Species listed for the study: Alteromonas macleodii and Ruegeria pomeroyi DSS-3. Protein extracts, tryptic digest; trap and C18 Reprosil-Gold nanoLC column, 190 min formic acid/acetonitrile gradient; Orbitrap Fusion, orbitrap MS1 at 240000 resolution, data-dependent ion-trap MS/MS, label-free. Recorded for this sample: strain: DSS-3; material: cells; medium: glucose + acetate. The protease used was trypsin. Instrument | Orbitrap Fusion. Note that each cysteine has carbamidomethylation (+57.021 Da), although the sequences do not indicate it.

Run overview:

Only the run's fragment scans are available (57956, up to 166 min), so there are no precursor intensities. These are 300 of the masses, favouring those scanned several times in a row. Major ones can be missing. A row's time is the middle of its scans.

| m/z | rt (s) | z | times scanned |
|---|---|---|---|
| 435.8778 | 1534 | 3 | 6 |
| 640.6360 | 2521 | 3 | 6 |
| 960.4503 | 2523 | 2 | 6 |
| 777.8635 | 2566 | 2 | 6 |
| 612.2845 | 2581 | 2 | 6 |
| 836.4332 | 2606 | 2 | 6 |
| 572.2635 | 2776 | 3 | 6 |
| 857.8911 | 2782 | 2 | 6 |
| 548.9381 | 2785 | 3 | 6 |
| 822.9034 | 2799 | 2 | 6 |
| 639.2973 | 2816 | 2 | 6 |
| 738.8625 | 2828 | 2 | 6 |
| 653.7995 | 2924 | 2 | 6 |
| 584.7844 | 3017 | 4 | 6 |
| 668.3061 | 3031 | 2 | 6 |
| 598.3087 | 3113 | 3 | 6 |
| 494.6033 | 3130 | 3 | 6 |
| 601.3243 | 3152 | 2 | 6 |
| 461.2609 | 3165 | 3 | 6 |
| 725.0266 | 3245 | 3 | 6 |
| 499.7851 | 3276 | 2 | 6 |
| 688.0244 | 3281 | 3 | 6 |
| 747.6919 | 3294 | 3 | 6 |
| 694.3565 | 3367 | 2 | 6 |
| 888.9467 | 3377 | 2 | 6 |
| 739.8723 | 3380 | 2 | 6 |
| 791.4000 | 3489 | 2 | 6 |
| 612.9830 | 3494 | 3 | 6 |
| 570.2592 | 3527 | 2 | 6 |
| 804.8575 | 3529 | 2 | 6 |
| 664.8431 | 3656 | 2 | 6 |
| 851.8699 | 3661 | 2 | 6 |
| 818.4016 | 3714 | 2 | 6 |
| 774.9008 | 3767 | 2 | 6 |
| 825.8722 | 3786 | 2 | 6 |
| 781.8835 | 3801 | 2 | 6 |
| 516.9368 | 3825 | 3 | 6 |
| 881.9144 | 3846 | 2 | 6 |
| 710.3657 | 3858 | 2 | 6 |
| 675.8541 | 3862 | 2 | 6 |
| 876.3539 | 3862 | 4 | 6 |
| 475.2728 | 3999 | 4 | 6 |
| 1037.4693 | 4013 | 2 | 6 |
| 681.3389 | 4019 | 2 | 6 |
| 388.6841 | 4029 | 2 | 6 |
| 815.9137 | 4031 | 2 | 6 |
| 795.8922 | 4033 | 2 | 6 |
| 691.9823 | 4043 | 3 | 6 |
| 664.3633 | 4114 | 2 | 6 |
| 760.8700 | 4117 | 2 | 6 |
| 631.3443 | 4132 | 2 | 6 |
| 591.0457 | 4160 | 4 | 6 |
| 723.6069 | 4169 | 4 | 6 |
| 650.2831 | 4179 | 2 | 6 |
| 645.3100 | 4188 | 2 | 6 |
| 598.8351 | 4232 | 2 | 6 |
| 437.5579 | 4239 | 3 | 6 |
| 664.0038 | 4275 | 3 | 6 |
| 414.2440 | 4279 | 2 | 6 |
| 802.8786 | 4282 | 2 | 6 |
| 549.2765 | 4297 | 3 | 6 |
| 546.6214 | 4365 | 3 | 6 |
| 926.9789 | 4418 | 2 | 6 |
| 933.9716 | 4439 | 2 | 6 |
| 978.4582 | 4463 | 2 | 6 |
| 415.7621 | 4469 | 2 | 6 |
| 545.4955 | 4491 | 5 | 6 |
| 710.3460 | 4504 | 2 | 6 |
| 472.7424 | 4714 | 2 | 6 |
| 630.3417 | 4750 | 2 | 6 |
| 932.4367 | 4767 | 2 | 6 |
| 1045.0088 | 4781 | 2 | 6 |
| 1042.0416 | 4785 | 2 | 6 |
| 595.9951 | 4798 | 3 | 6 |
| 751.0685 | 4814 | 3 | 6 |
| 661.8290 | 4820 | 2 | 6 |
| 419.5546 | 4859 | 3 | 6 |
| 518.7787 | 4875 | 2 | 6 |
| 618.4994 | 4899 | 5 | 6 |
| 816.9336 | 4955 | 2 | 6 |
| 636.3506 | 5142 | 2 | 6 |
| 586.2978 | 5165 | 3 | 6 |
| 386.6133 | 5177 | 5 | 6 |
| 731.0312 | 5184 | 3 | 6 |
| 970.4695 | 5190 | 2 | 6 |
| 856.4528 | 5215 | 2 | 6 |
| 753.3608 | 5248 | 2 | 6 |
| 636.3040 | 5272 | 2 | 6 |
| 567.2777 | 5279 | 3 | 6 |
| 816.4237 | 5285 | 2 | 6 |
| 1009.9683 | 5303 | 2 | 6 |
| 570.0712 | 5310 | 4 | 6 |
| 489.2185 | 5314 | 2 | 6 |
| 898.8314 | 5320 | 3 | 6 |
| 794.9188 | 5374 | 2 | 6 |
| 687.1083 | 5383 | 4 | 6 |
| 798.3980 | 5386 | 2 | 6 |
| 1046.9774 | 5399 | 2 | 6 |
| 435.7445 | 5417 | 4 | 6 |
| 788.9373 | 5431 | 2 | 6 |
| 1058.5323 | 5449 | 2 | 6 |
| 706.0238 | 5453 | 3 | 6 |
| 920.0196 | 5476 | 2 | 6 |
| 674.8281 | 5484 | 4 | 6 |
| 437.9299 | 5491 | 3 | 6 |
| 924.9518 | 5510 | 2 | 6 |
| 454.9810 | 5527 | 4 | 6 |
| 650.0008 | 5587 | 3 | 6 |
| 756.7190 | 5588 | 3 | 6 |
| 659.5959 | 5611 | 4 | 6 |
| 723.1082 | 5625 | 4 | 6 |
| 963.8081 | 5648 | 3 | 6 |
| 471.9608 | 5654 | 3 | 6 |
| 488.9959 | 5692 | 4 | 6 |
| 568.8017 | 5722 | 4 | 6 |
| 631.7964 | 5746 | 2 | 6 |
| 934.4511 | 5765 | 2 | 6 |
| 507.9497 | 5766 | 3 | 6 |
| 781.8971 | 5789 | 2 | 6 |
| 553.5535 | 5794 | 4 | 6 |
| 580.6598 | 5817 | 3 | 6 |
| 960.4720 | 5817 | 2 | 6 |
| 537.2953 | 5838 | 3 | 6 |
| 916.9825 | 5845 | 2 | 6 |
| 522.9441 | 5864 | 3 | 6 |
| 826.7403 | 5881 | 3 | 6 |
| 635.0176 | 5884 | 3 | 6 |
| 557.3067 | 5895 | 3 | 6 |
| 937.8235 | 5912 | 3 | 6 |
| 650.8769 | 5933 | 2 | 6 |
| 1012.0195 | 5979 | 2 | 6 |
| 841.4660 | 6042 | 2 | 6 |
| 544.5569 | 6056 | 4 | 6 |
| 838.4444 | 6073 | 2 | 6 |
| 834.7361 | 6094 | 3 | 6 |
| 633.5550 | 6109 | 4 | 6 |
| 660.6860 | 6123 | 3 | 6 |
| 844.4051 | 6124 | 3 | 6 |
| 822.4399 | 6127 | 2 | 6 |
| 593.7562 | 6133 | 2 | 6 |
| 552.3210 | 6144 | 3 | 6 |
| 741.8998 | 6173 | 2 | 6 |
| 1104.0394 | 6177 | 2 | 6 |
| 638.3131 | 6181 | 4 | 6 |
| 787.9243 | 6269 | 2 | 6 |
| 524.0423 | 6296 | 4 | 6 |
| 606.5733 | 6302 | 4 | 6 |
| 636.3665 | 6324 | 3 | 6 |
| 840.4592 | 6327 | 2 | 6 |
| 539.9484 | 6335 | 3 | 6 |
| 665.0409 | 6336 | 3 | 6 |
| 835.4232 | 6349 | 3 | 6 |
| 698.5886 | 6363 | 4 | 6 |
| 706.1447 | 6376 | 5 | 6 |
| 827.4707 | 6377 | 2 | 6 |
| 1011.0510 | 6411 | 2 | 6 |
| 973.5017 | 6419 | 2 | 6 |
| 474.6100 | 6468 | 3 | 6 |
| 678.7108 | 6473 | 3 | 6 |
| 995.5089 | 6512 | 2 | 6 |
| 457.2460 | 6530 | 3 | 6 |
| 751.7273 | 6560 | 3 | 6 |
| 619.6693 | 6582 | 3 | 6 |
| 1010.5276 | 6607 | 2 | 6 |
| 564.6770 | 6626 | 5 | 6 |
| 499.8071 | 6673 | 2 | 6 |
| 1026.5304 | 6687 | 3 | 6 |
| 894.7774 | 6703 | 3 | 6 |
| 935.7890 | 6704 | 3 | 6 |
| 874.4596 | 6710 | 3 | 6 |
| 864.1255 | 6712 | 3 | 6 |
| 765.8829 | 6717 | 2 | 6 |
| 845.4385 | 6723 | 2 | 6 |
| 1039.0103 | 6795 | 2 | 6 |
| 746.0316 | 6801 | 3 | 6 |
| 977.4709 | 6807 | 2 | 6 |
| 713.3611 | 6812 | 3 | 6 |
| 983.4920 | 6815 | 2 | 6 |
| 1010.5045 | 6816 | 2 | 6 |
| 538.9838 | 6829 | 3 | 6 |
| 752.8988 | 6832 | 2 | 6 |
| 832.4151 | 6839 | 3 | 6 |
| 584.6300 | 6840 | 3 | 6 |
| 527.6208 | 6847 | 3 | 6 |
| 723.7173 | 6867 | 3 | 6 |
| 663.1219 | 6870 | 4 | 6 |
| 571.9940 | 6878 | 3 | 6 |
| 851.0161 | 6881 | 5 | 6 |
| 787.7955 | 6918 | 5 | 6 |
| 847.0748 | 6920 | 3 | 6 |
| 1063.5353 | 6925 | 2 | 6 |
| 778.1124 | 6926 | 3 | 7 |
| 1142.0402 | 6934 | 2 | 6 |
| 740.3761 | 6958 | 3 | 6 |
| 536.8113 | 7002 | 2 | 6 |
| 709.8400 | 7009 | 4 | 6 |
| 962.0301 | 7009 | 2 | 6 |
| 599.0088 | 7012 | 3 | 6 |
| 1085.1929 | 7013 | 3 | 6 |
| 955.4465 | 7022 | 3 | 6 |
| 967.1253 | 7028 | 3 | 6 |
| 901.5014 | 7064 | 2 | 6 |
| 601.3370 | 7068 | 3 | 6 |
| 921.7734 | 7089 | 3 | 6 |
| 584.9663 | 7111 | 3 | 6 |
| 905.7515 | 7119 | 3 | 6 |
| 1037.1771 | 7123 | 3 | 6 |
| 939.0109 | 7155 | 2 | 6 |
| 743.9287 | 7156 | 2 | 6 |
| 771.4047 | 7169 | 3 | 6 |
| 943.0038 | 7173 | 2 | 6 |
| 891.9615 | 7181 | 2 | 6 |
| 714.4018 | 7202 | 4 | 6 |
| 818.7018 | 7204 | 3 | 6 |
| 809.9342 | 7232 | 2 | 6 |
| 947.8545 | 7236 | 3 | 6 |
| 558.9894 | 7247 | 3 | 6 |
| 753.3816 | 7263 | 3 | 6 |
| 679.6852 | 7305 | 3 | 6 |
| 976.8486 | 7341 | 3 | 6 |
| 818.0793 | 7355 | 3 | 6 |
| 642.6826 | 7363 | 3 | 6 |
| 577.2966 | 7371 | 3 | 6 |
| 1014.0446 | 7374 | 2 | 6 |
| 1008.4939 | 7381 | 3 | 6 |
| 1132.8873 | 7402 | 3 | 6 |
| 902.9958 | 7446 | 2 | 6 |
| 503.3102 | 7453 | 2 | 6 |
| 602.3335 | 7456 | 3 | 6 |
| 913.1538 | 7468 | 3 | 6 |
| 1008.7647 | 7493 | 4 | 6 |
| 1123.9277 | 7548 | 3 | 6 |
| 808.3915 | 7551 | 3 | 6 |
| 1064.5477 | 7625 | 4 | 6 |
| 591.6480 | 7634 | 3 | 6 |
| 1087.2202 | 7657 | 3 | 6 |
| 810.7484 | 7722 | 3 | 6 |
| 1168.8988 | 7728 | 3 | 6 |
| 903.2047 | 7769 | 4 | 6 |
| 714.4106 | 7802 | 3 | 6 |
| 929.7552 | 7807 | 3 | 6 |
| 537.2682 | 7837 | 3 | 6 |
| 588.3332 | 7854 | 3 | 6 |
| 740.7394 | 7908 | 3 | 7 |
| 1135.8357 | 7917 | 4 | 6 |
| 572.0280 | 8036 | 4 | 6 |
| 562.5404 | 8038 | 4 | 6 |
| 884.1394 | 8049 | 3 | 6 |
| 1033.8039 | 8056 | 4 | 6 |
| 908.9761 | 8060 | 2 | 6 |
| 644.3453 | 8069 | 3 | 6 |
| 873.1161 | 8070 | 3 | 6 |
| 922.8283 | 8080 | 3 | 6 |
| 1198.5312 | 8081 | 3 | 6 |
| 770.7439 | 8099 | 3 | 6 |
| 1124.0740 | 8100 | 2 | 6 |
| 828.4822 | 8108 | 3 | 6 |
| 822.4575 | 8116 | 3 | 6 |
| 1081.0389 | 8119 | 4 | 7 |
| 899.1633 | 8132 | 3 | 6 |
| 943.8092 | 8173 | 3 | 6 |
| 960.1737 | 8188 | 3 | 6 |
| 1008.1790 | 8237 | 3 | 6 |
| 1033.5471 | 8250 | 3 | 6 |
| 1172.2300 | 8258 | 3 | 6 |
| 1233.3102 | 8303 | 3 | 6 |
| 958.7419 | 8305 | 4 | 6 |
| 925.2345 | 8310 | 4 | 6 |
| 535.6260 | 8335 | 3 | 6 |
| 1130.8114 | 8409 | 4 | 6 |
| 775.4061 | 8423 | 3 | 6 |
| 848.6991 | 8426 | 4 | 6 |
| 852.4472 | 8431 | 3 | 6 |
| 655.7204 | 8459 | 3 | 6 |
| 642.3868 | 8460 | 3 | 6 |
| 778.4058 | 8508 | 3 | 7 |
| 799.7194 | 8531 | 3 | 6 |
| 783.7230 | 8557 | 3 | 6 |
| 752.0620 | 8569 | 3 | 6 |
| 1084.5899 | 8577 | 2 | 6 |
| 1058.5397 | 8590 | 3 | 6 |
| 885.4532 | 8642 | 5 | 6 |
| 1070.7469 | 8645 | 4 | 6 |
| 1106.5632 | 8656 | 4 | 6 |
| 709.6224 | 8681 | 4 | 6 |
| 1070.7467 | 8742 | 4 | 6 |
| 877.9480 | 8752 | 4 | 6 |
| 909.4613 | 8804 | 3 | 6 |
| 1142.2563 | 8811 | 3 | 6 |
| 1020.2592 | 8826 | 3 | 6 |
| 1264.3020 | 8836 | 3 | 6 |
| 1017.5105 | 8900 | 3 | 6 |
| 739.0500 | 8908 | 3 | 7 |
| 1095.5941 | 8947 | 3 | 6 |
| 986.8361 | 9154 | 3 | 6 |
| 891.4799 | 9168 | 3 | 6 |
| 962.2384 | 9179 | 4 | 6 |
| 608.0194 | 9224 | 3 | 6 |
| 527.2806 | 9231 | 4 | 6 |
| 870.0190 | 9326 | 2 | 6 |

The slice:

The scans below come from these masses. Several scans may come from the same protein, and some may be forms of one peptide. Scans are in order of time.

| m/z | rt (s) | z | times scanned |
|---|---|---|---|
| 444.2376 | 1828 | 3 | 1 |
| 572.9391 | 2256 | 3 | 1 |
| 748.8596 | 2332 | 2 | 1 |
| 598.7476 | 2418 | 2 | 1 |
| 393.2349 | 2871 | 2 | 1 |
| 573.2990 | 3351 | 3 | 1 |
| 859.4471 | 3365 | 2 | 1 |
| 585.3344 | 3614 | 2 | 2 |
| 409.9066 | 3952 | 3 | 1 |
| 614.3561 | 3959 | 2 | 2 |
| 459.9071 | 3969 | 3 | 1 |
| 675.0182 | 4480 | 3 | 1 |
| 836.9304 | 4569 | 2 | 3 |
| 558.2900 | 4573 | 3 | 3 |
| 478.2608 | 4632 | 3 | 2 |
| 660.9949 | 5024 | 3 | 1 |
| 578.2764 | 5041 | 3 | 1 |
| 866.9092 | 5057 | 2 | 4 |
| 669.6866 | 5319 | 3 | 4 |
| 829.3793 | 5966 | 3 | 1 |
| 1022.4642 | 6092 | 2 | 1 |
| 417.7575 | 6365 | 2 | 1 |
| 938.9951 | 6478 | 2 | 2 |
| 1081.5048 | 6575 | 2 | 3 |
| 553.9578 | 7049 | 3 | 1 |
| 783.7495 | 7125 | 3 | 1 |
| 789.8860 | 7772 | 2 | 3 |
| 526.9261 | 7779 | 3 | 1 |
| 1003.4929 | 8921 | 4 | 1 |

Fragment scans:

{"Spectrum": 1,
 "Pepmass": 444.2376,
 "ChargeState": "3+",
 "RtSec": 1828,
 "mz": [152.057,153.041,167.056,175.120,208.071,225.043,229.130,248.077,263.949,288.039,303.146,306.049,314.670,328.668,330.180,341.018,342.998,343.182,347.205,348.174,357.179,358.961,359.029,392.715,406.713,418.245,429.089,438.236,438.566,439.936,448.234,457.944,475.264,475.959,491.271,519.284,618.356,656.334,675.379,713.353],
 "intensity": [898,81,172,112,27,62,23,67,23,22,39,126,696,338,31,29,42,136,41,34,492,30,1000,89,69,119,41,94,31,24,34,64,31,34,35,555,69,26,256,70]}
Identified fragments: y1 at 175.120, y3 at 347.205, y4 at 418.245, y5 at 519.284, y6 at 618.356, y7 at 675.379, b6 at 656.334, b6++ at 328.668, b7 at 713.353, b7++ at 357.179, b8++ at 406.713, y2-NH3 at 229.130, y3-NH3 at 330.180, b2-NH3 at 303.146, b7-H2O++ at 348.174, b9-H2O++ at 448.234, parent-H2O+++ at 438.236, parent-NH3+++ at 438.566
Best match: YRAAGHGVTATAR (high)

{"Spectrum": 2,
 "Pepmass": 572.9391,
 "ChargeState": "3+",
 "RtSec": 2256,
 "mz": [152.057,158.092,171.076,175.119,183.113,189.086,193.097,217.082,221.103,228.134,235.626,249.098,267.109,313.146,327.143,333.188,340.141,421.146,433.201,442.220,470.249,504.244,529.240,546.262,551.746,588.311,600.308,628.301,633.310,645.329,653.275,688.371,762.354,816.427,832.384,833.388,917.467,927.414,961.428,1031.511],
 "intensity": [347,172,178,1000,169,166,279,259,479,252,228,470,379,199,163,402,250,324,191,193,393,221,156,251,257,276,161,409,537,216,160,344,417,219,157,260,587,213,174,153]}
Identified fragments: y1 at 175.119, y3 at 433.201, y4 at 504.244, y7 at 832.384, y8 at 961.428, b6 at 628.301, y1-NH3 at 158.092, a6 at 600.308
Best match: RAEEAAKEAEQAEER (fairly high)
Probably co-isolated: EHGDLSENAEYHSAR (3+), giving b2 at 267.109, y3 at 333.188, y4 at 470.249, y5 at 633.310, y6 at 762.354, y7 at 833.388

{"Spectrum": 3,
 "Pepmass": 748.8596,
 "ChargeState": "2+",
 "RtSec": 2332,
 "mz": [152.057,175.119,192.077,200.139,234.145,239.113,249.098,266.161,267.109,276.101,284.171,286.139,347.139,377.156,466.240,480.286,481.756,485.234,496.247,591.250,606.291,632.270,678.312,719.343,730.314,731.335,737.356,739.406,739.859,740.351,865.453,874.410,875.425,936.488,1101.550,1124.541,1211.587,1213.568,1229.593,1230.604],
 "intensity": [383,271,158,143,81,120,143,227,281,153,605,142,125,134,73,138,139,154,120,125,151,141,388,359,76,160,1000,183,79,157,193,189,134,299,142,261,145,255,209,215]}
Identified fragments: y2 at 284.171, y4 at 496.247, y7 at 737.356, y8 at 865.453, y9 at 936.488, y11 at 1124.541, y12 at 1211.587, y12++ at 606.291, b3 at 286.139, b7 at 632.270, b13 at 1213.568, y2-H2O at 266.161, y7-H2O at 719.343, parent-H2O++ at 739.859, parent-NH3++ at 740.351, internal AK at 200.139, internal SGM at 276.101, internal SGMA at 347.139, internal PGSPDH at 591.250
Best match: GDLSGMAKPGSPDHK (high)

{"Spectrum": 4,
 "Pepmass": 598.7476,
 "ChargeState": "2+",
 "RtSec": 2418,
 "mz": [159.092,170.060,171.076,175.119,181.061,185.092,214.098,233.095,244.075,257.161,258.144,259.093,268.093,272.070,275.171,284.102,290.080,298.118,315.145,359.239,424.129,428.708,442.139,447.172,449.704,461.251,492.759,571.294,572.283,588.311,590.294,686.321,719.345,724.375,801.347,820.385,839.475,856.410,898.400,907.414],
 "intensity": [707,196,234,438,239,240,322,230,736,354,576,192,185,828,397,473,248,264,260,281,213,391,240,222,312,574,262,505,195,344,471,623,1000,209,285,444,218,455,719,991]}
Identified fragments: y2 at 275.171, y3 at 461.251, y4 at 590.294, y5 at 719.345, y6 at 820.385, y7 at 907.414, b2 at 290.080, y2-H2O at 257.161, y2-NH3 at 258.144, y4-H2O at 572.283, b2-H2O at 272.070, internal EE at 259.093, internal WQ at 315.145, internal STEE at 447.172, immonium W at 159.092
Best match: ECSTEEWQK (high)

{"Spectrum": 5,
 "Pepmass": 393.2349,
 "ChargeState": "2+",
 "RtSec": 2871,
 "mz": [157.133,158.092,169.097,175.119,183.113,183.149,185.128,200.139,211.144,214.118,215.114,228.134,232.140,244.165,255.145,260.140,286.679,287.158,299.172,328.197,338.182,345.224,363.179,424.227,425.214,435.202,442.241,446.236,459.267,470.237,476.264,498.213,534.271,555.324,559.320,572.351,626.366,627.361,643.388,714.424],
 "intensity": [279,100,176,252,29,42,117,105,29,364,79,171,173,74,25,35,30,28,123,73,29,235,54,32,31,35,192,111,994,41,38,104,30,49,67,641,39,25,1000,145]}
Identified fragments: y1 at 175.119, y2 at 232.140, y3 at 345.224, y4 at 459.267, y5 at 572.351, y5++ at 286.679, y6 at 643.388, y7 at 714.424, b3 at 214.118, y1-NH3 at 158.092, y2-NH3 at 215.114, y3-NH3 at 328.197, y4-NH3 at 442.241, y5-NH3 at 555.324, y6-NH3 at 626.366, internal AL-CO at 157.133, internal AL at 185.128, internal LN-CO at 200.139, internal LN at 228.134, internal ALN at 299.172
Best match: AAALNLGR (high)

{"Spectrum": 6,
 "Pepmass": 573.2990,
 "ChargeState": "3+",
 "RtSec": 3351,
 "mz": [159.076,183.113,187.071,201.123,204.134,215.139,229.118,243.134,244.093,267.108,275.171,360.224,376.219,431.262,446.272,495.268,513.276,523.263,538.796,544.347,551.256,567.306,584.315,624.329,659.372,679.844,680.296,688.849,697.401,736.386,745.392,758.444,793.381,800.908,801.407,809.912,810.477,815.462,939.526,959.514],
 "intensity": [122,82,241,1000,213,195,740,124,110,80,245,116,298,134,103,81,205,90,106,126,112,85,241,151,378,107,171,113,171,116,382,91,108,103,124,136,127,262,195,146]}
Identified fragments: y2 at 204.134, y3 at 275.171, y4 at 376.219, y5 at 513.276, y6 at 584.315, y7 at 697.401, y8 at 810.477, y9 at 939.526, y10++ at 538.796, y11++ at 567.306, y12++ at 624.329, y13++ at 688.849, y14++ at 745.392, y15++ at 809.912, b2 at 229.118, y5-H2O at 495.268, y13-H2O++ at 679.844, y14-H2O++ at 736.386, y15-H2O++ at 800.908, y15-NH3++ at 801.407, a2 at 201.123, internal EL-CO at 215.139, internal EL at 243.134, internal HE at 267.108
Best match: VELENGHEIIAHTAGK (high)
Probably co-isolated: ADGSGVDLANVK (2+), giving b2 at 187.071, b3 at 244.093, y3 at 360.224, y4 at 431.262, y5 at 544.347, y6 at 659.372, y7 at 758.444, y8 at 815.462, y10 at 959.514

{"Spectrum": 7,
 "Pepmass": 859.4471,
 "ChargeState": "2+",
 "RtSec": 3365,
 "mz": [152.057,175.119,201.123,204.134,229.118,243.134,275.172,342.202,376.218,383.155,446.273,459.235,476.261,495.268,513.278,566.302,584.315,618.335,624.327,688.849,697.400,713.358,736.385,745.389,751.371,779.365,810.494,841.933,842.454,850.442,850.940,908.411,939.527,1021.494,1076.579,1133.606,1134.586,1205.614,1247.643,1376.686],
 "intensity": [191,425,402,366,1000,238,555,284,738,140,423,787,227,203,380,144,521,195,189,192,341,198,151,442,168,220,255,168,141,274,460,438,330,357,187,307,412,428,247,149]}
Same neutral mass as scan 6, in a different charge state and at about the same time. The peaks in common include scan 6's y4, y5, y6, y7, y9, y12++, y13++ and y14++.
Identified fragments: y2 at 204.134, y3 at 275.172, y4 at 376.218, y5 at 513.278, y6 at 584.315, y7 at 697.400, y9 at 939.527, y10 at 1076.579, y11 at 1133.606, y12 at 1247.643, y12++ at 624.327, y13 at 1376.686, y13++ at 688.849, y14++ at 745.389, b2 at 229.118, b3 at 342.202, b7 at 779.365, b8 at 908.411, b9 at 1021.494, b10 at 1134.586, b11 at 1205.614, y5-H2O at 495.268, y6-H2O at 566.302, y14-H2O++ at 736.385, b13-H2O++ at 713.358, a2 at 201.123, a7 at 751.371, parent-H2O++ at 850.442, parent-NH3++ at 850.940, internal EL at 243.134
Best match: VELENGHEIIAHTAGK (high)

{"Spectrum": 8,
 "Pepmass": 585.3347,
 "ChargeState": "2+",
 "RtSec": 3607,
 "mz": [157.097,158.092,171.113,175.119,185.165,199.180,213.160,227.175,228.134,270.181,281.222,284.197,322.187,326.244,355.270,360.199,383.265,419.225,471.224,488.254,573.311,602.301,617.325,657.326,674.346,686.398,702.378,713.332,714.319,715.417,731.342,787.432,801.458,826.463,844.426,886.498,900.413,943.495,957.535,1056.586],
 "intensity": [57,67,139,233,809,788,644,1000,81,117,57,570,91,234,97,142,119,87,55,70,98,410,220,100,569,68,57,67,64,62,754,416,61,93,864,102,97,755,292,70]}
Identified fragments: y1 at 175.119, y4 at 360.199, y5 at 488.254, y6 at 602.301, y7 at 731.342, y8 at 844.426, y9 at 943.495, y10 at 1056.586, b2 at 227.175, b3 at 326.244, y1-NH3 at 158.092, y7-H2O at 713.332, y7-NH3 at 714.319, a2 at 199.180
Best match: LLVIENQGGAR (high)
Probably co-isolated: IVAVLGPTNTGK (2+), giving b2 at 213.160, b3 at 284.197, b4 at 383.265, y4 at 419.225, y6 at 617.325, y7 at 674.346, y8 at 787.432, y9 at 886.498, y10 at 957.535

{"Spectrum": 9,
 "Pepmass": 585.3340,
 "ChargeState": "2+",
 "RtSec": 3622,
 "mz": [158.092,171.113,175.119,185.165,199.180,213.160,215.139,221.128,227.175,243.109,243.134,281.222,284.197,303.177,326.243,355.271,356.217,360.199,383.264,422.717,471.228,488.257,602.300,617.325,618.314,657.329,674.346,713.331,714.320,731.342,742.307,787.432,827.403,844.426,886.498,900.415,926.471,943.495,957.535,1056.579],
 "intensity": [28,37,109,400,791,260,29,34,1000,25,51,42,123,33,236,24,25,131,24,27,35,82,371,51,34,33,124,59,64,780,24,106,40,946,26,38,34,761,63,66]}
Same precursor as scan 8 and at about the same time. The peaks in common include scan 8's y1, y4, y5, y6, y7, y8, y9 and y10.
Identified fragments: y1 at 175.119, y3 at 303.177, y4 at 360.199, y5 at 488.257, y6 at 602.300, y7 at 731.342, y8 at 844.426, y8++ at 422.717, y9 at 943.495, y10 at 1056.579, b2 at 227.175, b3 at 326.243, y1-NH3 at 158.092, y5-NH3 at 471.228, y7-H2O at 713.331, y7-NH3 at 714.320, y8-NH3 at 827.403, y9-NH3 at 926.471, a2 at 199.180, internal IE-CO at 215.139, internal NQ at 243.109, internal IE at 243.134
Best match: LLVIENQGGAR (high)
Probably co-isolated: IVAVLGPTNTGK (2+), giving b2 at 213.160, b3 at 284.197, b4 at 383.264, y6 at 617.325, y7 at 674.346, y8 at 787.432, y9 at 886.498, y10 at 957.535

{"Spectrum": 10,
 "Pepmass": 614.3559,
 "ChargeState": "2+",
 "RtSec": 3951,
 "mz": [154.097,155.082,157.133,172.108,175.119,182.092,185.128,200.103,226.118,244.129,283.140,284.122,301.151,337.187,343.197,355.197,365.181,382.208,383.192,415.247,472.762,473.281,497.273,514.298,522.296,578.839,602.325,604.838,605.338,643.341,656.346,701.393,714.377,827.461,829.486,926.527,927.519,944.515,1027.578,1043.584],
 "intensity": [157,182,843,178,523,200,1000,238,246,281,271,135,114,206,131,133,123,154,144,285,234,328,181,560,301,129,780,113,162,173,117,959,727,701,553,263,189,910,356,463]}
Identified fragments: y1 at 175.119, y4 at 473.281, y5 at 602.325, y6 at 701.393, y7 at 829.486, y7++ at 415.247, y8 at 944.515, y8++ at 472.762, y9 at 1043.584, y9++ at 522.296, y10++ at 578.839, b2 at 185.128, a2 at 157.133, internal DK at 244.129, internal VDK at 343.197
Best match: ALVDKVEQVAR (high)
Probably co-isolated: QATVIAEPLER (2+), giving b2 at 200.103, b3 at 301.151, y4 at 514.298, y5 at 643.341, y6 at 714.377, y7 at 827.461, y8 at 926.527, y9 at 1027.578

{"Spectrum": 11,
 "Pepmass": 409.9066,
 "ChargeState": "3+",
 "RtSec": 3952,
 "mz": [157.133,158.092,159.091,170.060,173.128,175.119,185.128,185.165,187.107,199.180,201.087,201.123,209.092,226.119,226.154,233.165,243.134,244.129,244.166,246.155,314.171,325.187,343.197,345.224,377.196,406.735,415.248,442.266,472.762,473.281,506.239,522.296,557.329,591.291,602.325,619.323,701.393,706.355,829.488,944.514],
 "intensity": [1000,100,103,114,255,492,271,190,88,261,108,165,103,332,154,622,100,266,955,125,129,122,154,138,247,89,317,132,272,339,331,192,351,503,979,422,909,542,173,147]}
The same neutral mass as scan 10, in a different charge state and at about the same time. The peaks in common include scan 10's y4, y5, y6, y7, y7++, y8, y8++ and y9++.
Identified fragments: y1 at 175.119, y2 at 246.155, y3 at 345.224, y4 at 473.281, y5 at 602.325, y6 at 701.393, y7 at 829.488, y7++ at 415.248, y8 at 944.514, y8++ at 472.762, y9++ at 522.296, b2 at 185.128, y1-NH3 at 158.092, y7-NH3++ at 406.735, a2 at 157.133, internal DK at 244.129, internal VDK at 343.197, internal VDKV at 442.266
Best match: ALVDKVEQVAR (high)
Probably co-isolated: LSLEAMR (2+), giving b2 at 201.123, y3 at 377.196, y4 at 506.239, y5 at 619.323, y6 at 706.355

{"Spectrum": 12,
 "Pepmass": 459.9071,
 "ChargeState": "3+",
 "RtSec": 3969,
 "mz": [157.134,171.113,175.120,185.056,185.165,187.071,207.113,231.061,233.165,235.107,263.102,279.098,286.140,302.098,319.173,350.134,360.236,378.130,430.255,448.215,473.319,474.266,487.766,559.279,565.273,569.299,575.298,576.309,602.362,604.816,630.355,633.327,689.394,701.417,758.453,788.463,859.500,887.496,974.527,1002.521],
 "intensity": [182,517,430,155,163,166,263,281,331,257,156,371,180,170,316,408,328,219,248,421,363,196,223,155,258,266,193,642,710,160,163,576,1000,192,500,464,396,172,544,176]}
Identified fragments: y3 at 360.236, y4 at 473.319, y5 at 602.362, y7 at 758.453, y8 at 887.496, y9 at 1002.521, y10++ at 559.279, a2 at 233.165, internal EGV at 286.140, internal DEG at 302.098, internal FDD at 378.130
Best match: IFDDEGVEIGRK (high)
Probably co-isolated: LGAYDAVLKEGSR (3+), giving b2 at 171.113, y1 at 175.120, y3 at 319.173, y4 at 448.215, y5 at 576.309, y6 at 689.394, y7 at 788.463, y8 at 859.500, y9 at 974.527

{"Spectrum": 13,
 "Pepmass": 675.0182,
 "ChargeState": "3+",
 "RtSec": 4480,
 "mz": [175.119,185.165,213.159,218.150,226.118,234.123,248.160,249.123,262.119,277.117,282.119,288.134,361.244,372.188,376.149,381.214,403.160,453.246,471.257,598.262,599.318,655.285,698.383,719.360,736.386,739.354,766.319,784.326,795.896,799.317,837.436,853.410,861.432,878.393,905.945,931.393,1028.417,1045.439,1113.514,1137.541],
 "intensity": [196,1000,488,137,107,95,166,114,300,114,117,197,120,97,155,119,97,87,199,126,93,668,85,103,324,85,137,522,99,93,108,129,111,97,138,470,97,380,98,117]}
Identified fragments: y2 at 248.160, y3 at 361.244, y6 at 736.386, y7 at 837.436, y9 at 1113.514, y16++ at 905.945, b2 at 213.159, y6-NH3 at 719.360, y15-H2O++ at 861.432, a2 at 185.165, internal AGDK at 372.188, internal PYD at 376.149, internal DKVQ at 471.257
Best match: VLAGDKVQVEM[Oxidation]TPYDLTK (fairly high)

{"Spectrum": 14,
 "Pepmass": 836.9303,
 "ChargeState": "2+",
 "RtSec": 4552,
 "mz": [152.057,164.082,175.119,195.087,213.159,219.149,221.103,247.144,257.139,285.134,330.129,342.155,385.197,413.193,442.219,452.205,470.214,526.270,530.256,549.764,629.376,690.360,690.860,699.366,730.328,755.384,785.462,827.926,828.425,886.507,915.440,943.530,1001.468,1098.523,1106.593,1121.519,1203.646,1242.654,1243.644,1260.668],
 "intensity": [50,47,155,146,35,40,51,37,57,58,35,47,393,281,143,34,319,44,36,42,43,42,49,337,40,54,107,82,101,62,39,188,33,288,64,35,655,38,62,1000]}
Identified fragments: y1 at 175.119, y5 at 629.376, y7 at 785.462, y8 at 886.507, y9 at 943.530, y10 at 1106.593, y11 at 1203.646, y12 at 1260.668, y13++ at 699.366, b4 at 413.193, b5 at 470.214, b7 at 730.328, y12-H2O at 1242.654, y12-NH3 at 1243.644, y13-H2O++ at 690.360, y13-NH3++ at 690.860, b5-H2O at 452.205, a4 at 385.197, a5 at 442.219, parent-H2O++ at 827.926, internal HG at 195.087, internal LV at 213.159, internal FH-CO at 257.139, internal FH at 285.134, internal GFH at 342.155, parent-H2O++ M+1 at 828.425
Best match: AGFHGPYGTGVNQLVR (high)

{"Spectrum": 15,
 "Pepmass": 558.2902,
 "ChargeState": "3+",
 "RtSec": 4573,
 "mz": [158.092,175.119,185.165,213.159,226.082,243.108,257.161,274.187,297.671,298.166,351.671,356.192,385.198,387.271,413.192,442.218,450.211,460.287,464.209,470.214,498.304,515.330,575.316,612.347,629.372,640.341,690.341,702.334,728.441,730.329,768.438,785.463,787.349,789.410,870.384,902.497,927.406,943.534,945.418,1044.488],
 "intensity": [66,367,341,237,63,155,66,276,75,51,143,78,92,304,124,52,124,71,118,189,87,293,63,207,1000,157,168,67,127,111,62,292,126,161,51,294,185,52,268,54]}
The same neutral mass as scan 14, in a different charge state and at about the same time. Recurring here: that scan's b4, b5, b7, y1, y5, y7 and y9.
Identified fragments: y1 at 175.119, y2 at 274.187, y3 at 387.271, y4 at 515.330, y5 at 629.372, y6 at 728.441, y7 at 785.463, y9 at 943.534, b4 at 413.192, b5 at 470.214, b7 at 730.329, b8 at 787.349, b10 at 945.418, b11 at 1044.488, y1-NH3 at 158.092, y2-NH3 at 257.161, y4-NH3 at 498.304, y5-NH3 at 612.347, y7-NH3 at 768.438, b9-H2O at 870.384, b10-H2O at 927.406, b10-H2O++ at 464.209, a4 at 385.198, a5 at 442.218, a7 at 702.334, internal LV-CO at 185.165, internal LV at 213.159, internal NQ at 243.108, internal NQL at 356.192
Best match: AGFHGPYGTGVNQLVR (high)

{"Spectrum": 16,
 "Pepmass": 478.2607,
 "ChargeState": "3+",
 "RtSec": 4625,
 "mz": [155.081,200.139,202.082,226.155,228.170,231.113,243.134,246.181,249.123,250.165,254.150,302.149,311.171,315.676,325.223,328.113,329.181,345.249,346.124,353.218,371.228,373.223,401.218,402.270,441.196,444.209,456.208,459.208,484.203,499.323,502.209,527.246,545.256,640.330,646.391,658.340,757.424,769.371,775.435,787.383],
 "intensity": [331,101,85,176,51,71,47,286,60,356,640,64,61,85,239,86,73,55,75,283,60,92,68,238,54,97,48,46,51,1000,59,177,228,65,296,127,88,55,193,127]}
Identified fragments: y2 at 246.181, y3 at 345.249, y4 at 402.270, y5 at 499.323, y5++ at 250.165, y6 at 646.391, y7 at 775.435, b2 at 200.139, b3 at 329.181, b4 at 444.209, b5 at 545.256, b6 at 658.340, b7 at 787.383, y2-H2O at 228.170, y7-H2O at 757.424, b3-H2O at 311.171, b5-H2O at 527.246, b6-H2O at 640.330, b7-H2O at 769.371, internal PG at 155.081, internal LE at 243.134, internal PGV at 254.150, internal FPG at 302.149, internal EDT-H2O at 328.113, internal EDT at 346.124, internal PGVV at 353.218, internal FPGV at 401.218, internal EDTL at 459.208
Best match: AKEDTLEFPGVVK (high)

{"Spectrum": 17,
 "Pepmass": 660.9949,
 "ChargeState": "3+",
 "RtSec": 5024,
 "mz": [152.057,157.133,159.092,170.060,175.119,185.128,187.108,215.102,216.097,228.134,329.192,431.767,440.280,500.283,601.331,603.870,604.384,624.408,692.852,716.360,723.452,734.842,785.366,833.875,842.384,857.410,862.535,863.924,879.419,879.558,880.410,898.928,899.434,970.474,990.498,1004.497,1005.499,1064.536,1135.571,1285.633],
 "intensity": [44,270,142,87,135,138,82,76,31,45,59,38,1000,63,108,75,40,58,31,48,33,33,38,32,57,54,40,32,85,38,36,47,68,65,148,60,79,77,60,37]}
Identified fragments: y1 at 175.119, y4 at 500.283, y5 at 601.331, y6 at 716.360, y7 at 879.419, y9 at 1064.536, y10 at 1135.571, y13++ at 734.842, y14++ at 785.366, y15++ at 842.384, y16++ at 898.928, b2 at 185.128, y8-NH3 at 990.498, y15-NH3++ at 833.875, b9-H2O at 899.434, a2 at 157.133
Best match: AILNTSDMAGKYDTPLDR (high)

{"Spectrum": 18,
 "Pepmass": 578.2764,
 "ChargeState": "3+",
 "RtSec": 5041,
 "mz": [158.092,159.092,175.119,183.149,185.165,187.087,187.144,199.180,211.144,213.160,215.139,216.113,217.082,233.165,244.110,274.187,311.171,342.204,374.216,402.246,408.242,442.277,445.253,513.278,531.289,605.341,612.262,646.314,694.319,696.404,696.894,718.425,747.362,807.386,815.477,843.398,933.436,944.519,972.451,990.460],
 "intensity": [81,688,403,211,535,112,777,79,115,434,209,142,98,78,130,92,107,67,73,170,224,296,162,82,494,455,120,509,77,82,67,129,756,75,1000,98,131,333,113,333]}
Identified fragments: y1 at 175.119, y2 at 274.187, y3 at 402.246, y4 at 531.289, y5 at 646.314, y6 at 747.362, y7 at 933.436, y8 at 990.460, b2 at 215.139, y1-NH3 at 158.092, y4-H2O at 513.278, y8-H2O at 972.451, y15-H2O++ at 807.386, b7-H2O at 612.262, a2 at 187.144, internal TD at 217.082, immonium W at 159.092
Best match: TLGDEGGIGWTDEQVR (high)

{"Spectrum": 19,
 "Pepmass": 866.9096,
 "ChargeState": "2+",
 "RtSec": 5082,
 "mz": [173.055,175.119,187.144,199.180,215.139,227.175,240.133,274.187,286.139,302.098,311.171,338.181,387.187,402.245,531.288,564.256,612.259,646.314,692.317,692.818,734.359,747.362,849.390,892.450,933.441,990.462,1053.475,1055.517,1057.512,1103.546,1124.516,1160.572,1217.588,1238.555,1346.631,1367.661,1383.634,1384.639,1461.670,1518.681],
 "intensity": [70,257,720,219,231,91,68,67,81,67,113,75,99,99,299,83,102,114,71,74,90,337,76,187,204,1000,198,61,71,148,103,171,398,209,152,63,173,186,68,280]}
The same neutral mass as scan 18, at another charge. The peaks in common include that scan's y1, y2, y3, y4, y5, y6, y7 and y8.
Identified fragments: y1 at 175.119, y2 at 274.187, y3 at 402.245, y4 at 531.288, y5 at 646.314, y6 at 747.362, y7 at 933.441, y8 at 990.462, y9 at 1103.546, y10 at 1160.572, y11 at 1217.588, y12 at 1346.631, y13 at 1461.670, y14 at 1518.681, b2 at 215.139, b4 at 387.187, b7-H2O at 612.259, a2 at 187.144, internal GD at 173.055, internal LGD at 286.139, internal GDE at 302.098
Best match: TLGDEGGIGWTDEQVR (high)

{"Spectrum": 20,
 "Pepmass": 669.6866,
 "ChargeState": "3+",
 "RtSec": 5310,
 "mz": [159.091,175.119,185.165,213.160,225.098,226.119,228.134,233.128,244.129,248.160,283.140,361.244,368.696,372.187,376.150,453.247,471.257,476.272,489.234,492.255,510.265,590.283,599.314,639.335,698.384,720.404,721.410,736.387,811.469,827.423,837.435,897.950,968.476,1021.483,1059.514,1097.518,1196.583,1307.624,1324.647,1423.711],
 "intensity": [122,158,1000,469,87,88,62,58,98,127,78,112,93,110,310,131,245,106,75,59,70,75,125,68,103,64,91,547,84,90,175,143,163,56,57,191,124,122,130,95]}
Against scan 13, this peptide measures about 15.99 Da lighter. Shared peaks include scan 13's b2, y2, y3, y6 and y7. Shifted by that mass, divided by the ion's charge: that scan's y9 to 1097.518, y16++ to 897.950.
Identified fragments: y2 at 248.160, y3 at 361.244, y4 at 476.272, y5 at 639.335, y6 at 736.387, y6++ at 368.696, y7 at 837.435, y8 at 968.476, y9 at 1097.518, y10 at 1196.583, y11 at 1324.647, y12 at 1423.711, y16++ at 897.950, b2 at 213.160, b8 at 811.469, y10-NH3++ at 590.283, y11-NH3 at 1307.624, a2 at 185.165, internal VQ at 228.134, internal DK at 244.129, internal AGDK at 372.187, internal PYD at 376.150, internal DKVQ at 471.257, internal PYDL at 489.234
Best match: VLAGDKVQVEMTPYDLTK (high)

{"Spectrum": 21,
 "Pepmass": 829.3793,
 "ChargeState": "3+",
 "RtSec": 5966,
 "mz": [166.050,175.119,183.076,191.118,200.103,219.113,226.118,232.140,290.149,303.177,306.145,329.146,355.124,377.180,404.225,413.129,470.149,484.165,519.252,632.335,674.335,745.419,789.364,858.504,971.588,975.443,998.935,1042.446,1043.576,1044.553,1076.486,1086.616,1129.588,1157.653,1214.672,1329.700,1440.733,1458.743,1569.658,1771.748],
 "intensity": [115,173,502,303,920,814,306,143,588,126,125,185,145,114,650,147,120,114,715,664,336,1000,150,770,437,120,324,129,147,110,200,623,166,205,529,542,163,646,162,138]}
Identified fragments: y6 at 674.335, y7 at 789.364, y8 at 975.443, y9 at 1076.486, y13 at 1569.658, y15 at 1771.748, y17++ at 998.935, y18++ at 1042.446, b2 at 219.113, b3 at 290.149, a2 at 191.118
Best match: FAALSPQTTGCFETWDGRAHAY (fairly high)
Probably co-isolated: AQEDGADLLLIDTAGR (2+), giving y1 at 175.119, b2 at 200.103, y2 at 232.140, y3 at 303.177, b3 at 329.146, y4 at 404.225, y5 at 519.252, y6 at 632.335, y7 at 745.419, y8 at 858.504, y9 at 971.588, y10 at 1086.616, y11 at 1157.653, y12 at 1214.672, y13 at 1329.700, y14 at 1458.743

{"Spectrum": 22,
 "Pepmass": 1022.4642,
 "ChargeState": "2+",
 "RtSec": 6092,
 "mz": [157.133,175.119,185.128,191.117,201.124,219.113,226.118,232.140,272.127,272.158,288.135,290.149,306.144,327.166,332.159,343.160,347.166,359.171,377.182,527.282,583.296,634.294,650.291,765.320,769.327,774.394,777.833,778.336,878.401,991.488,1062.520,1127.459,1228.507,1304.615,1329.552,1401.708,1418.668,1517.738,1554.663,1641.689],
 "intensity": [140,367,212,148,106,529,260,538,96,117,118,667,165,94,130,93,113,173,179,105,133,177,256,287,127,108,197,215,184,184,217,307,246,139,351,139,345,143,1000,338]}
Compared with scan 21, this peptide measures about 442.20 Da lighter. The peaks in common include scan 21's b2 and b3. Shifted by that mass: scan 21's y6 to 232.140 (y2 here), y7 to 347.166 (y3 here), y9 to 634.294 (y5 here), y13 to 1127.459 (y9 here), y15 to 1329.552 (y11 here).
Identified fragments: y1 at 175.119, y2 at 232.140, y3 at 347.166, y5 at 634.294, y9 at 1127.459, y10 at 1228.507, y11 at 1329.552, y13 at 1554.663, y13++ at 777.833, y14 at 1641.689, b2 at 219.113, b3 at 290.149, y13-NH3++ at 769.327, a2 at 191.117, internal LS at 201.124, internal PQ at 226.118, internal ALS at 272.158, internal TW at 288.135, internal PQT at 327.166, y13++ M+1 at 778.336
Best match: FAALSPQTTGCFETWDGR (high)
Probably co-isolated: ALVGDAVNNQALIDQMTDR (2+), giving b2 at 185.128, b6 at 527.282, y5 at 650.291, y6 at 765.320, y7 at 878.401, y8 at 991.488, y9 at 1062.520, y12 at 1418.668, y13 at 1517.738

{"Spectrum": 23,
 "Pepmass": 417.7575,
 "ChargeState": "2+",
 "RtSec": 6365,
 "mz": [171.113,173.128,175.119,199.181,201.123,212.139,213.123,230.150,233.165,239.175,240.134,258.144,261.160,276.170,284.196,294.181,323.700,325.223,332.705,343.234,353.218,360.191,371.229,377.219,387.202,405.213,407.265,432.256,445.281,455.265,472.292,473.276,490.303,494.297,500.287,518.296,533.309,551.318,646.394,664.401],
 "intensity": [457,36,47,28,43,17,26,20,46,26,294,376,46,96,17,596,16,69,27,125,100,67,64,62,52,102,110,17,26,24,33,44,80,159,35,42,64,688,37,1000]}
Identified fragments: y2 at 294.181, y3 at 407.265, y4 at 494.297, y5 at 551.318, y6 at 664.401, y6++ at 332.705, b2 at 171.113, b3 at 284.196, y2-H2O at 276.170, y5-H2O at 533.309, y6-H2O at 646.394, y6-H2O++ at 323.700, internal SL-CO at 173.128, internal SL at 201.123, internal LF-CO at 233.165, internal LGS-H2O at 240.134, internal LGS at 258.144, internal LF at 261.160, internal ILGS at 371.229, internal GSLF at 405.213
Best match: GILGSLFK (high)

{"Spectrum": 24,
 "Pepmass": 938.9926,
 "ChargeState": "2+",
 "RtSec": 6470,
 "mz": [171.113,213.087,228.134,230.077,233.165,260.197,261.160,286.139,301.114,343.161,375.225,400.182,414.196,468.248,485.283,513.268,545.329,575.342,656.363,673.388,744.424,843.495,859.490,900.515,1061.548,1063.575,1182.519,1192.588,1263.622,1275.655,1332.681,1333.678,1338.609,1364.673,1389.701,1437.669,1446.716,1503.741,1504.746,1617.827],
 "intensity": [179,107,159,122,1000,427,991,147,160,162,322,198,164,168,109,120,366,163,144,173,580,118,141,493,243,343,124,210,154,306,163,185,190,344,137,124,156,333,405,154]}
Identified fragments: y2 at 260.197, y3 at 375.225, y5 at 545.329, y6 at 673.388, y7 at 744.424, y8 at 843.495, y9 at 900.515, y10 at 1063.575, y12 at 1275.655, y15 at 1446.716, y16 at 1503.741, b2 at 261.160, y6-NH3 at 656.363, a2 at 233.165, internal PD at 213.087, internal LGG at 228.134, internal QGLD at 414.196, y16 M+1 at 1504.746
Best match: IFLGGGGPDYGVAQGLDLK (high)
Probably co-isolated: VADNITAMSDGNLTVDLK (2+), giving b2 at 171.113, b3 at 286.139, b4 at 400.182, b5 at 513.268, y5 at 575.342, y8 at 859.490, y10 at 1061.548, y11 at 1192.588, y12 at 1263.622, y13 at 1364.673

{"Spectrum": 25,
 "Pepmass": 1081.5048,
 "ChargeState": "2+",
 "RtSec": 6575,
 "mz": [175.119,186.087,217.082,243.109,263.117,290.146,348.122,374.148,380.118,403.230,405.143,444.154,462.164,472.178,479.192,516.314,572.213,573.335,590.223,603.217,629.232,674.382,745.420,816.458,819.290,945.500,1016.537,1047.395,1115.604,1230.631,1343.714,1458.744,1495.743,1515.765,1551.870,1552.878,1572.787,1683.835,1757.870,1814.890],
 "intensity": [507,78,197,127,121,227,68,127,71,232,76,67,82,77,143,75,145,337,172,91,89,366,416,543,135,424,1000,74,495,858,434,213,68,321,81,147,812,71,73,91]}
Identified fragments: y1 at 175.119, y2 at 290.146, y3 at 403.230, y4 at 516.314, y5 at 573.335, y6 at 674.382, y7 at 745.420, y8 at 816.458, y9 at 945.500, y10 at 1016.537, y11 at 1115.604, y12 at 1230.631, y13 at 1343.714, y14 at 1458.744, y15 at 1515.765, y16 at 1572.787, y18 at 1757.870, y19 at 1814.890, b2 at 217.082, b3 at 348.122, b4 at 405.143, b5 at 462.164, b6 at 590.223, b9 at 819.290, b11 at 1047.395, b5-H2O at 444.154, b6-H2O at 572.213, b7-H2O at 629.232, internal GQ at 186.087, internal GGQ at 243.109, internal MGGQ at 374.148
Best match: TDMGGQGGDIDVAEAATGLIDR (high)

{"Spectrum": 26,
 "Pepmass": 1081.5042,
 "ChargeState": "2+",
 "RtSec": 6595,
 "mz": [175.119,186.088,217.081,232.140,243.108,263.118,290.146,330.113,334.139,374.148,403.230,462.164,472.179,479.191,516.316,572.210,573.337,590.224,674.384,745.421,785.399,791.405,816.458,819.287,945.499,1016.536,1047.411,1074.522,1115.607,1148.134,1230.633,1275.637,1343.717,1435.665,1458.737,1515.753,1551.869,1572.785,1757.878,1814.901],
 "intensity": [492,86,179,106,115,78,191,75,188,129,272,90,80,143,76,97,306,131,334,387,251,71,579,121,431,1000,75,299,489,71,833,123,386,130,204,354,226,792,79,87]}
The same precursor as scan 25 and at about the same time. The peaks in common include scan 25's y11, y12, y13, y14, y15, y16, y18 and y19.
Identified fragments: y1 at 175.119, y2 at 290.146, y3 at 403.230, y4 at 516.316, y5 at 573.337, y6 at 674.384, y7 at 745.421, y8 at 816.458, y9 at 945.499, y10 at 1016.536, y11 at 1115.607, y12 at 1230.633, y13 at 1343.717, y14 at 1458.737, y15 at 1515.753, y16 at 1572.785, y18 at 1757.878, y19 at 1814.901, b2 at 217.081, b5 at 462.164, b6 at 590.224, b9 at 819.287, b11 at 1047.411, b3-H2O at 330.113, b6-H2O at 572.210, internal GQ at 186.088, internal GGQ at 243.108, internal MGGQ at 374.148
Best match: TDMGGQGGDIDVAEAATGLIDR (high)

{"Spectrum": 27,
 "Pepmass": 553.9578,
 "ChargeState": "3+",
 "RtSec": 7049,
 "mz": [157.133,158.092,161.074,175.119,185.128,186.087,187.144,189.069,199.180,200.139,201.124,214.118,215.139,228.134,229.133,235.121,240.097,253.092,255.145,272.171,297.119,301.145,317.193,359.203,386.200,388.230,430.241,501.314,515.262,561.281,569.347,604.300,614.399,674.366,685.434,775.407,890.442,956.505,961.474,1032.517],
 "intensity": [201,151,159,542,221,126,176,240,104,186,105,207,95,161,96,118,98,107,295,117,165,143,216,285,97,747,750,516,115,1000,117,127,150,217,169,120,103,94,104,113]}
Identified fragments: y1 at 175.119, y2 at 272.171, y3 at 359.203, y4 at 430.241, y5 at 561.281, y6 at 674.366, y7 at 775.407, y8 at 890.442, y9 at 961.474, y10 at 1032.517, b2 at 189.069, b5 at 515.262, y1-NH3 at 158.092, y2-NH3 at 255.145, a2 at 161.074, internal LA-CO at 157.133, internal LA at 185.128, internal TL-CO at 187.144, internal NI-CO at 200.139, internal VN at 214.118, internal TL at 215.139, internal NI at 228.134
Best match: GMVNILAADTLMASPR (high)

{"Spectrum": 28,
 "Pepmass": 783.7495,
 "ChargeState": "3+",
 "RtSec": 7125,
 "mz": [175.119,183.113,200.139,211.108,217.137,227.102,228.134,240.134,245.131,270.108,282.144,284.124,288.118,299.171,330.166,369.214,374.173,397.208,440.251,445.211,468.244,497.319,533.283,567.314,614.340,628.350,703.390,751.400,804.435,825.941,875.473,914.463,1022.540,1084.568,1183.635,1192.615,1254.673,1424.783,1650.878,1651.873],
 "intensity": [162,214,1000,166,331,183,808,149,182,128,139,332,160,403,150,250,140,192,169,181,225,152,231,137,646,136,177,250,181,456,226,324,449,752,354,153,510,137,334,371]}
Identified fragments: y1 at 175.119, y5 at 614.340, y6 at 751.400, y7 at 914.463, y9 at 1084.568, y10 at 1183.635, y11 at 1254.673, y13 at 1424.783, y15 at 1650.878, y15++ at 825.941, b2 at 228.134, b3 at 299.171, b2-NH3 at 211.108, b3-NH3 at 282.144, a2 at 200.139, internal PE at 227.102, internal ATD-H2O at 270.108, internal PEG at 284.124, internal ATD at 288.118, internal TDL at 330.166, internal DLAP at 397.208, internal PEGIA at 468.244, internal PEGIAV at 567.314, y15 M+1 at 1651.873
Best match: NLATDLAPEGIAVGIYHPGWVR (high)

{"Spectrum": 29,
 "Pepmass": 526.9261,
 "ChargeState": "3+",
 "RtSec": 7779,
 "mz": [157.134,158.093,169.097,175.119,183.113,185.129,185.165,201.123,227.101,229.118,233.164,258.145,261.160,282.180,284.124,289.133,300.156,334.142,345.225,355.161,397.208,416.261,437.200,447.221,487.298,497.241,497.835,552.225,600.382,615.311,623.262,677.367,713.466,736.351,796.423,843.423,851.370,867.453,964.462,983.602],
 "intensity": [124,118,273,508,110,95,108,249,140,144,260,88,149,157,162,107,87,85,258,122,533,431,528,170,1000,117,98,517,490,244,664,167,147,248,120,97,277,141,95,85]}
Identified fragments: y1 at 175.119, y3 at 437.200, y4 at 552.225, y5 at 623.262, y6 at 736.351, y7 at 851.370, y8 at 964.462, b2 at 261.160, b4 at 447.221, b6 at 615.311, b8 at 843.423, y1-NH3 at 158.093, y2-NH3 at 289.133, a2 at 233.164, internal AL-CO at 157.134, internal PA at 169.097, internal AL at 185.129, internal LD-CO at 201.123, internal EP at 227.101, internal LD at 229.118, internal PAL at 282.180, internal GEP at 284.124, internal ALD at 300.156, internal FGE at 334.142, internal GEPA at 355.161, internal PALD at 397.208
Best match: LFGEPALDLADMMR (high)
Probably co-isolated: VGLTPEGAAALIAAGLR (3+), giving y3 at 345.225, y4 at 416.261, y5 at 487.298, y6 at 600.382, y7 at 713.466, b9 at 796.423, b10 at 867.453, y11 at 983.602

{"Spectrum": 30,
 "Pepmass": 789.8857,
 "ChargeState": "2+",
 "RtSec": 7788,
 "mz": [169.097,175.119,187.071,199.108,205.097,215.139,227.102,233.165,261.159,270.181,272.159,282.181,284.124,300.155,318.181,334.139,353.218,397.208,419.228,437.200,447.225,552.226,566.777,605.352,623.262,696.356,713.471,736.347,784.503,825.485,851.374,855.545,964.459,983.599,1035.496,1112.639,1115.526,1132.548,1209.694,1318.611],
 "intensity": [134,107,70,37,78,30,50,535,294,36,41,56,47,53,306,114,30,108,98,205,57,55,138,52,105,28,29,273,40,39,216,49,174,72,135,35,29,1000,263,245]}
Same neutral mass as scan 29, in a different charge state and at about the same time. The peaks in common include that scan's b4, y1, y3, y4, y5, y6, y7 and y8.
Identified fragments: y1 at 175.119, y3 at 437.200, y4 at 552.226, y5 at 623.262, y6 at 736.347, y7 at 851.374, y8 at 964.459, y9 at 1035.496, y10 at 1132.548, y10++ at 566.777, y12 at 1318.611, b2 at 261.159, b3 at 318.181, b4 at 447.225, y10-NH3 at 1115.526, a2 at 233.165, a4 at 419.228, internal PA at 169.097, internal GE at 187.071, internal EP-CO at 199.108, internal FG at 205.097, internal EP at 227.102, internal PAL at 282.181, internal GEP at 284.124, internal ALD at 300.155, internal FGE at 334.139, internal PALD at 397.208
Best match: LFGEPALDLADMMR (high)
Probably co-isolated: VGLTPEGAAALIAAGLR (2+), giving b3 at 270.181, y7 at 713.471, y8 at 784.503, y9 at 855.545, y11 at 983.599, y12 at 1112.639, y13 at 1209.694

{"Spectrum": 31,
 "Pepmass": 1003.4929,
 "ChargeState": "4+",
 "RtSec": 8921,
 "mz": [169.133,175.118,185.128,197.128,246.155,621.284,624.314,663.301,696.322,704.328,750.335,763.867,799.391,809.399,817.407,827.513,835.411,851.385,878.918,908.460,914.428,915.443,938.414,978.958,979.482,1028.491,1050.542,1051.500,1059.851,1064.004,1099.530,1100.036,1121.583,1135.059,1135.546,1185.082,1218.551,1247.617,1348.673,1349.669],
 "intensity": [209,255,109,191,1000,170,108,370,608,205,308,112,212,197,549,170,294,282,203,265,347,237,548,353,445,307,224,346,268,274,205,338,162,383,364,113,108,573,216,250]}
Identified fragments: no ion series assigned
Best match: unassigned

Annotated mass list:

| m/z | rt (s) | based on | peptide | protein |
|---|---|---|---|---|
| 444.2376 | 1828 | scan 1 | YRAAGHGVTATAR | Oxidoreductase, short-chain dehydrogenase/reductase family (Q5LP01) |
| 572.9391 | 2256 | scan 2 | RAEEAAKEAEQAEER | AAA+ ATPase domain-containing protein (Q5LS36) |
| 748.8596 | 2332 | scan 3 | GDLSGMAKPGSPDHK | AAA+ ATPase domain-containing protein (Q5LS36) |
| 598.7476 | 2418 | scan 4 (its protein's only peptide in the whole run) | ECSTEEWQK | luxR-2 (rests on one peptide) |
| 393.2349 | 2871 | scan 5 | AAALNLGR | Oxidoreductase, short-chain dehydrogenase/reductase family (Q5LP01) |
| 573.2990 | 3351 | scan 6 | VELENGHEIIAHTAGK | infA |
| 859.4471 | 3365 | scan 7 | VELENGHEIIAHTAGK | infA |
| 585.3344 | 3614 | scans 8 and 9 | LLVIENQGGAR | AAA+ ATPase domain-containing protein (Q5LS36) |
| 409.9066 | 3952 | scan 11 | ALVDKVEQVAR | AAA+ ATPase domain-containing protein (Q5LS36) |
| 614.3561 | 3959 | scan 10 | ALVDKVEQVAR | AAA+ ATPase domain-containing protein (Q5LS36) |
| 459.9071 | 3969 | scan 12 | IFDDEGVEIGRK | petC |
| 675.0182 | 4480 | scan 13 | VLAGDKVQVEM[Oxidation]TPYDLTK | infA |
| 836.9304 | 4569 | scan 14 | AGFHGPYGTGVNQLVR | petC |
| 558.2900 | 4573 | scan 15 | AGFHGPYGTGVNQLVR | petC |
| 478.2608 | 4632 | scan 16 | AKEDTLEFPGVVK | infA |
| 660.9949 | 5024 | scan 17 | AILNTSDMAGKYDTPLDR | AAA+ ATPase domain-containing protein (Q5LS36) |
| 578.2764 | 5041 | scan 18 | TLGDEGGIGWTDEQVR | petC |
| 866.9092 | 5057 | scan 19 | TLGDEGGIGWTDEQVR | petC |
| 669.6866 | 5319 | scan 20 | VLAGDKVQVEMTPYDLTK | infA |
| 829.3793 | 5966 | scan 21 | FAALSPQTTGCFETWDGRAHAY | Oxidoreductase, short-chain dehydrogenase/reductase family (Q5LP01) |
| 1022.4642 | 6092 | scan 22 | FAALSPQTTGCFETWDGR | Oxidoreductase, short-chain dehydrogenase/reductase family (Q5LP01) |
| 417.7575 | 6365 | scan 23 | GILGSLFK | AAA+ ATPase domain-containing protein (Q5LS36) |
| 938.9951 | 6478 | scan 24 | IFLGGGGPDYGVAQGLDLK | AAA+ ATPase domain-containing protein (Q5LS36) |
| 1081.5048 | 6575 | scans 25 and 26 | TDMGGQGGDIDVAEAATGLIDR | Oxidoreductase, short-chain dehydrogenase/reductase family (Q5LP01) |
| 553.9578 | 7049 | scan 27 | GMVNILAADTLMASPR | AAA+ ATPase domain-containing protein (Q5LS36) |
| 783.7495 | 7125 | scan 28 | NLATDLAPEGIAVGIYHPGWVR | Oxidoreductase, short-chain dehydrogenase/reductase family (Q5LP01) |
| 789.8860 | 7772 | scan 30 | LFGEPALDLADMMR | AAA+ ATPase domain-containing protein (Q5LS36) |
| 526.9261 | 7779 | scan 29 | LFGEPALDLADMMR | AAA+ ATPase domain-containing protein (Q5LS36) |
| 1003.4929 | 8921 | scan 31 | unlabelled | - |

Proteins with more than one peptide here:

- Scans 1, 5, 21, 22, 25, 26 and 28: 6 peptides of Oxidoreductase, short-chain dehydrogenase/reductase family (SPO3051, Q5LP01). These scans cover residues 20-32 and 139-212 of its 212 residues.
- Scans 2, 3, 8, 9, 10, 11, 17, 23, 24, 27, 29 and 30: 9 peptides of AAA+ ATPase domain-containing protein (SPO1934, Q5LS36). These scans cover residues 5-23, 64-78, 194-218, 225-240, 285-295, 404-421, 431-445 and 508-515 of its 517 residues.
- Scans 6, 7, 13, 16 and 20: 3 peptides of Translation initiation factor IF-1 (infA, Q5LLF0). These scans cover residues 2-14, 24-39 and 47-64 of its 72 residues.
- Scans 12, 14, 15, 18 and 19: 3 peptides of Cytochrome c1 (petC, Q5LX54). These scans cover residues 73-88, 133-148 and 193-204 of its 287 residues.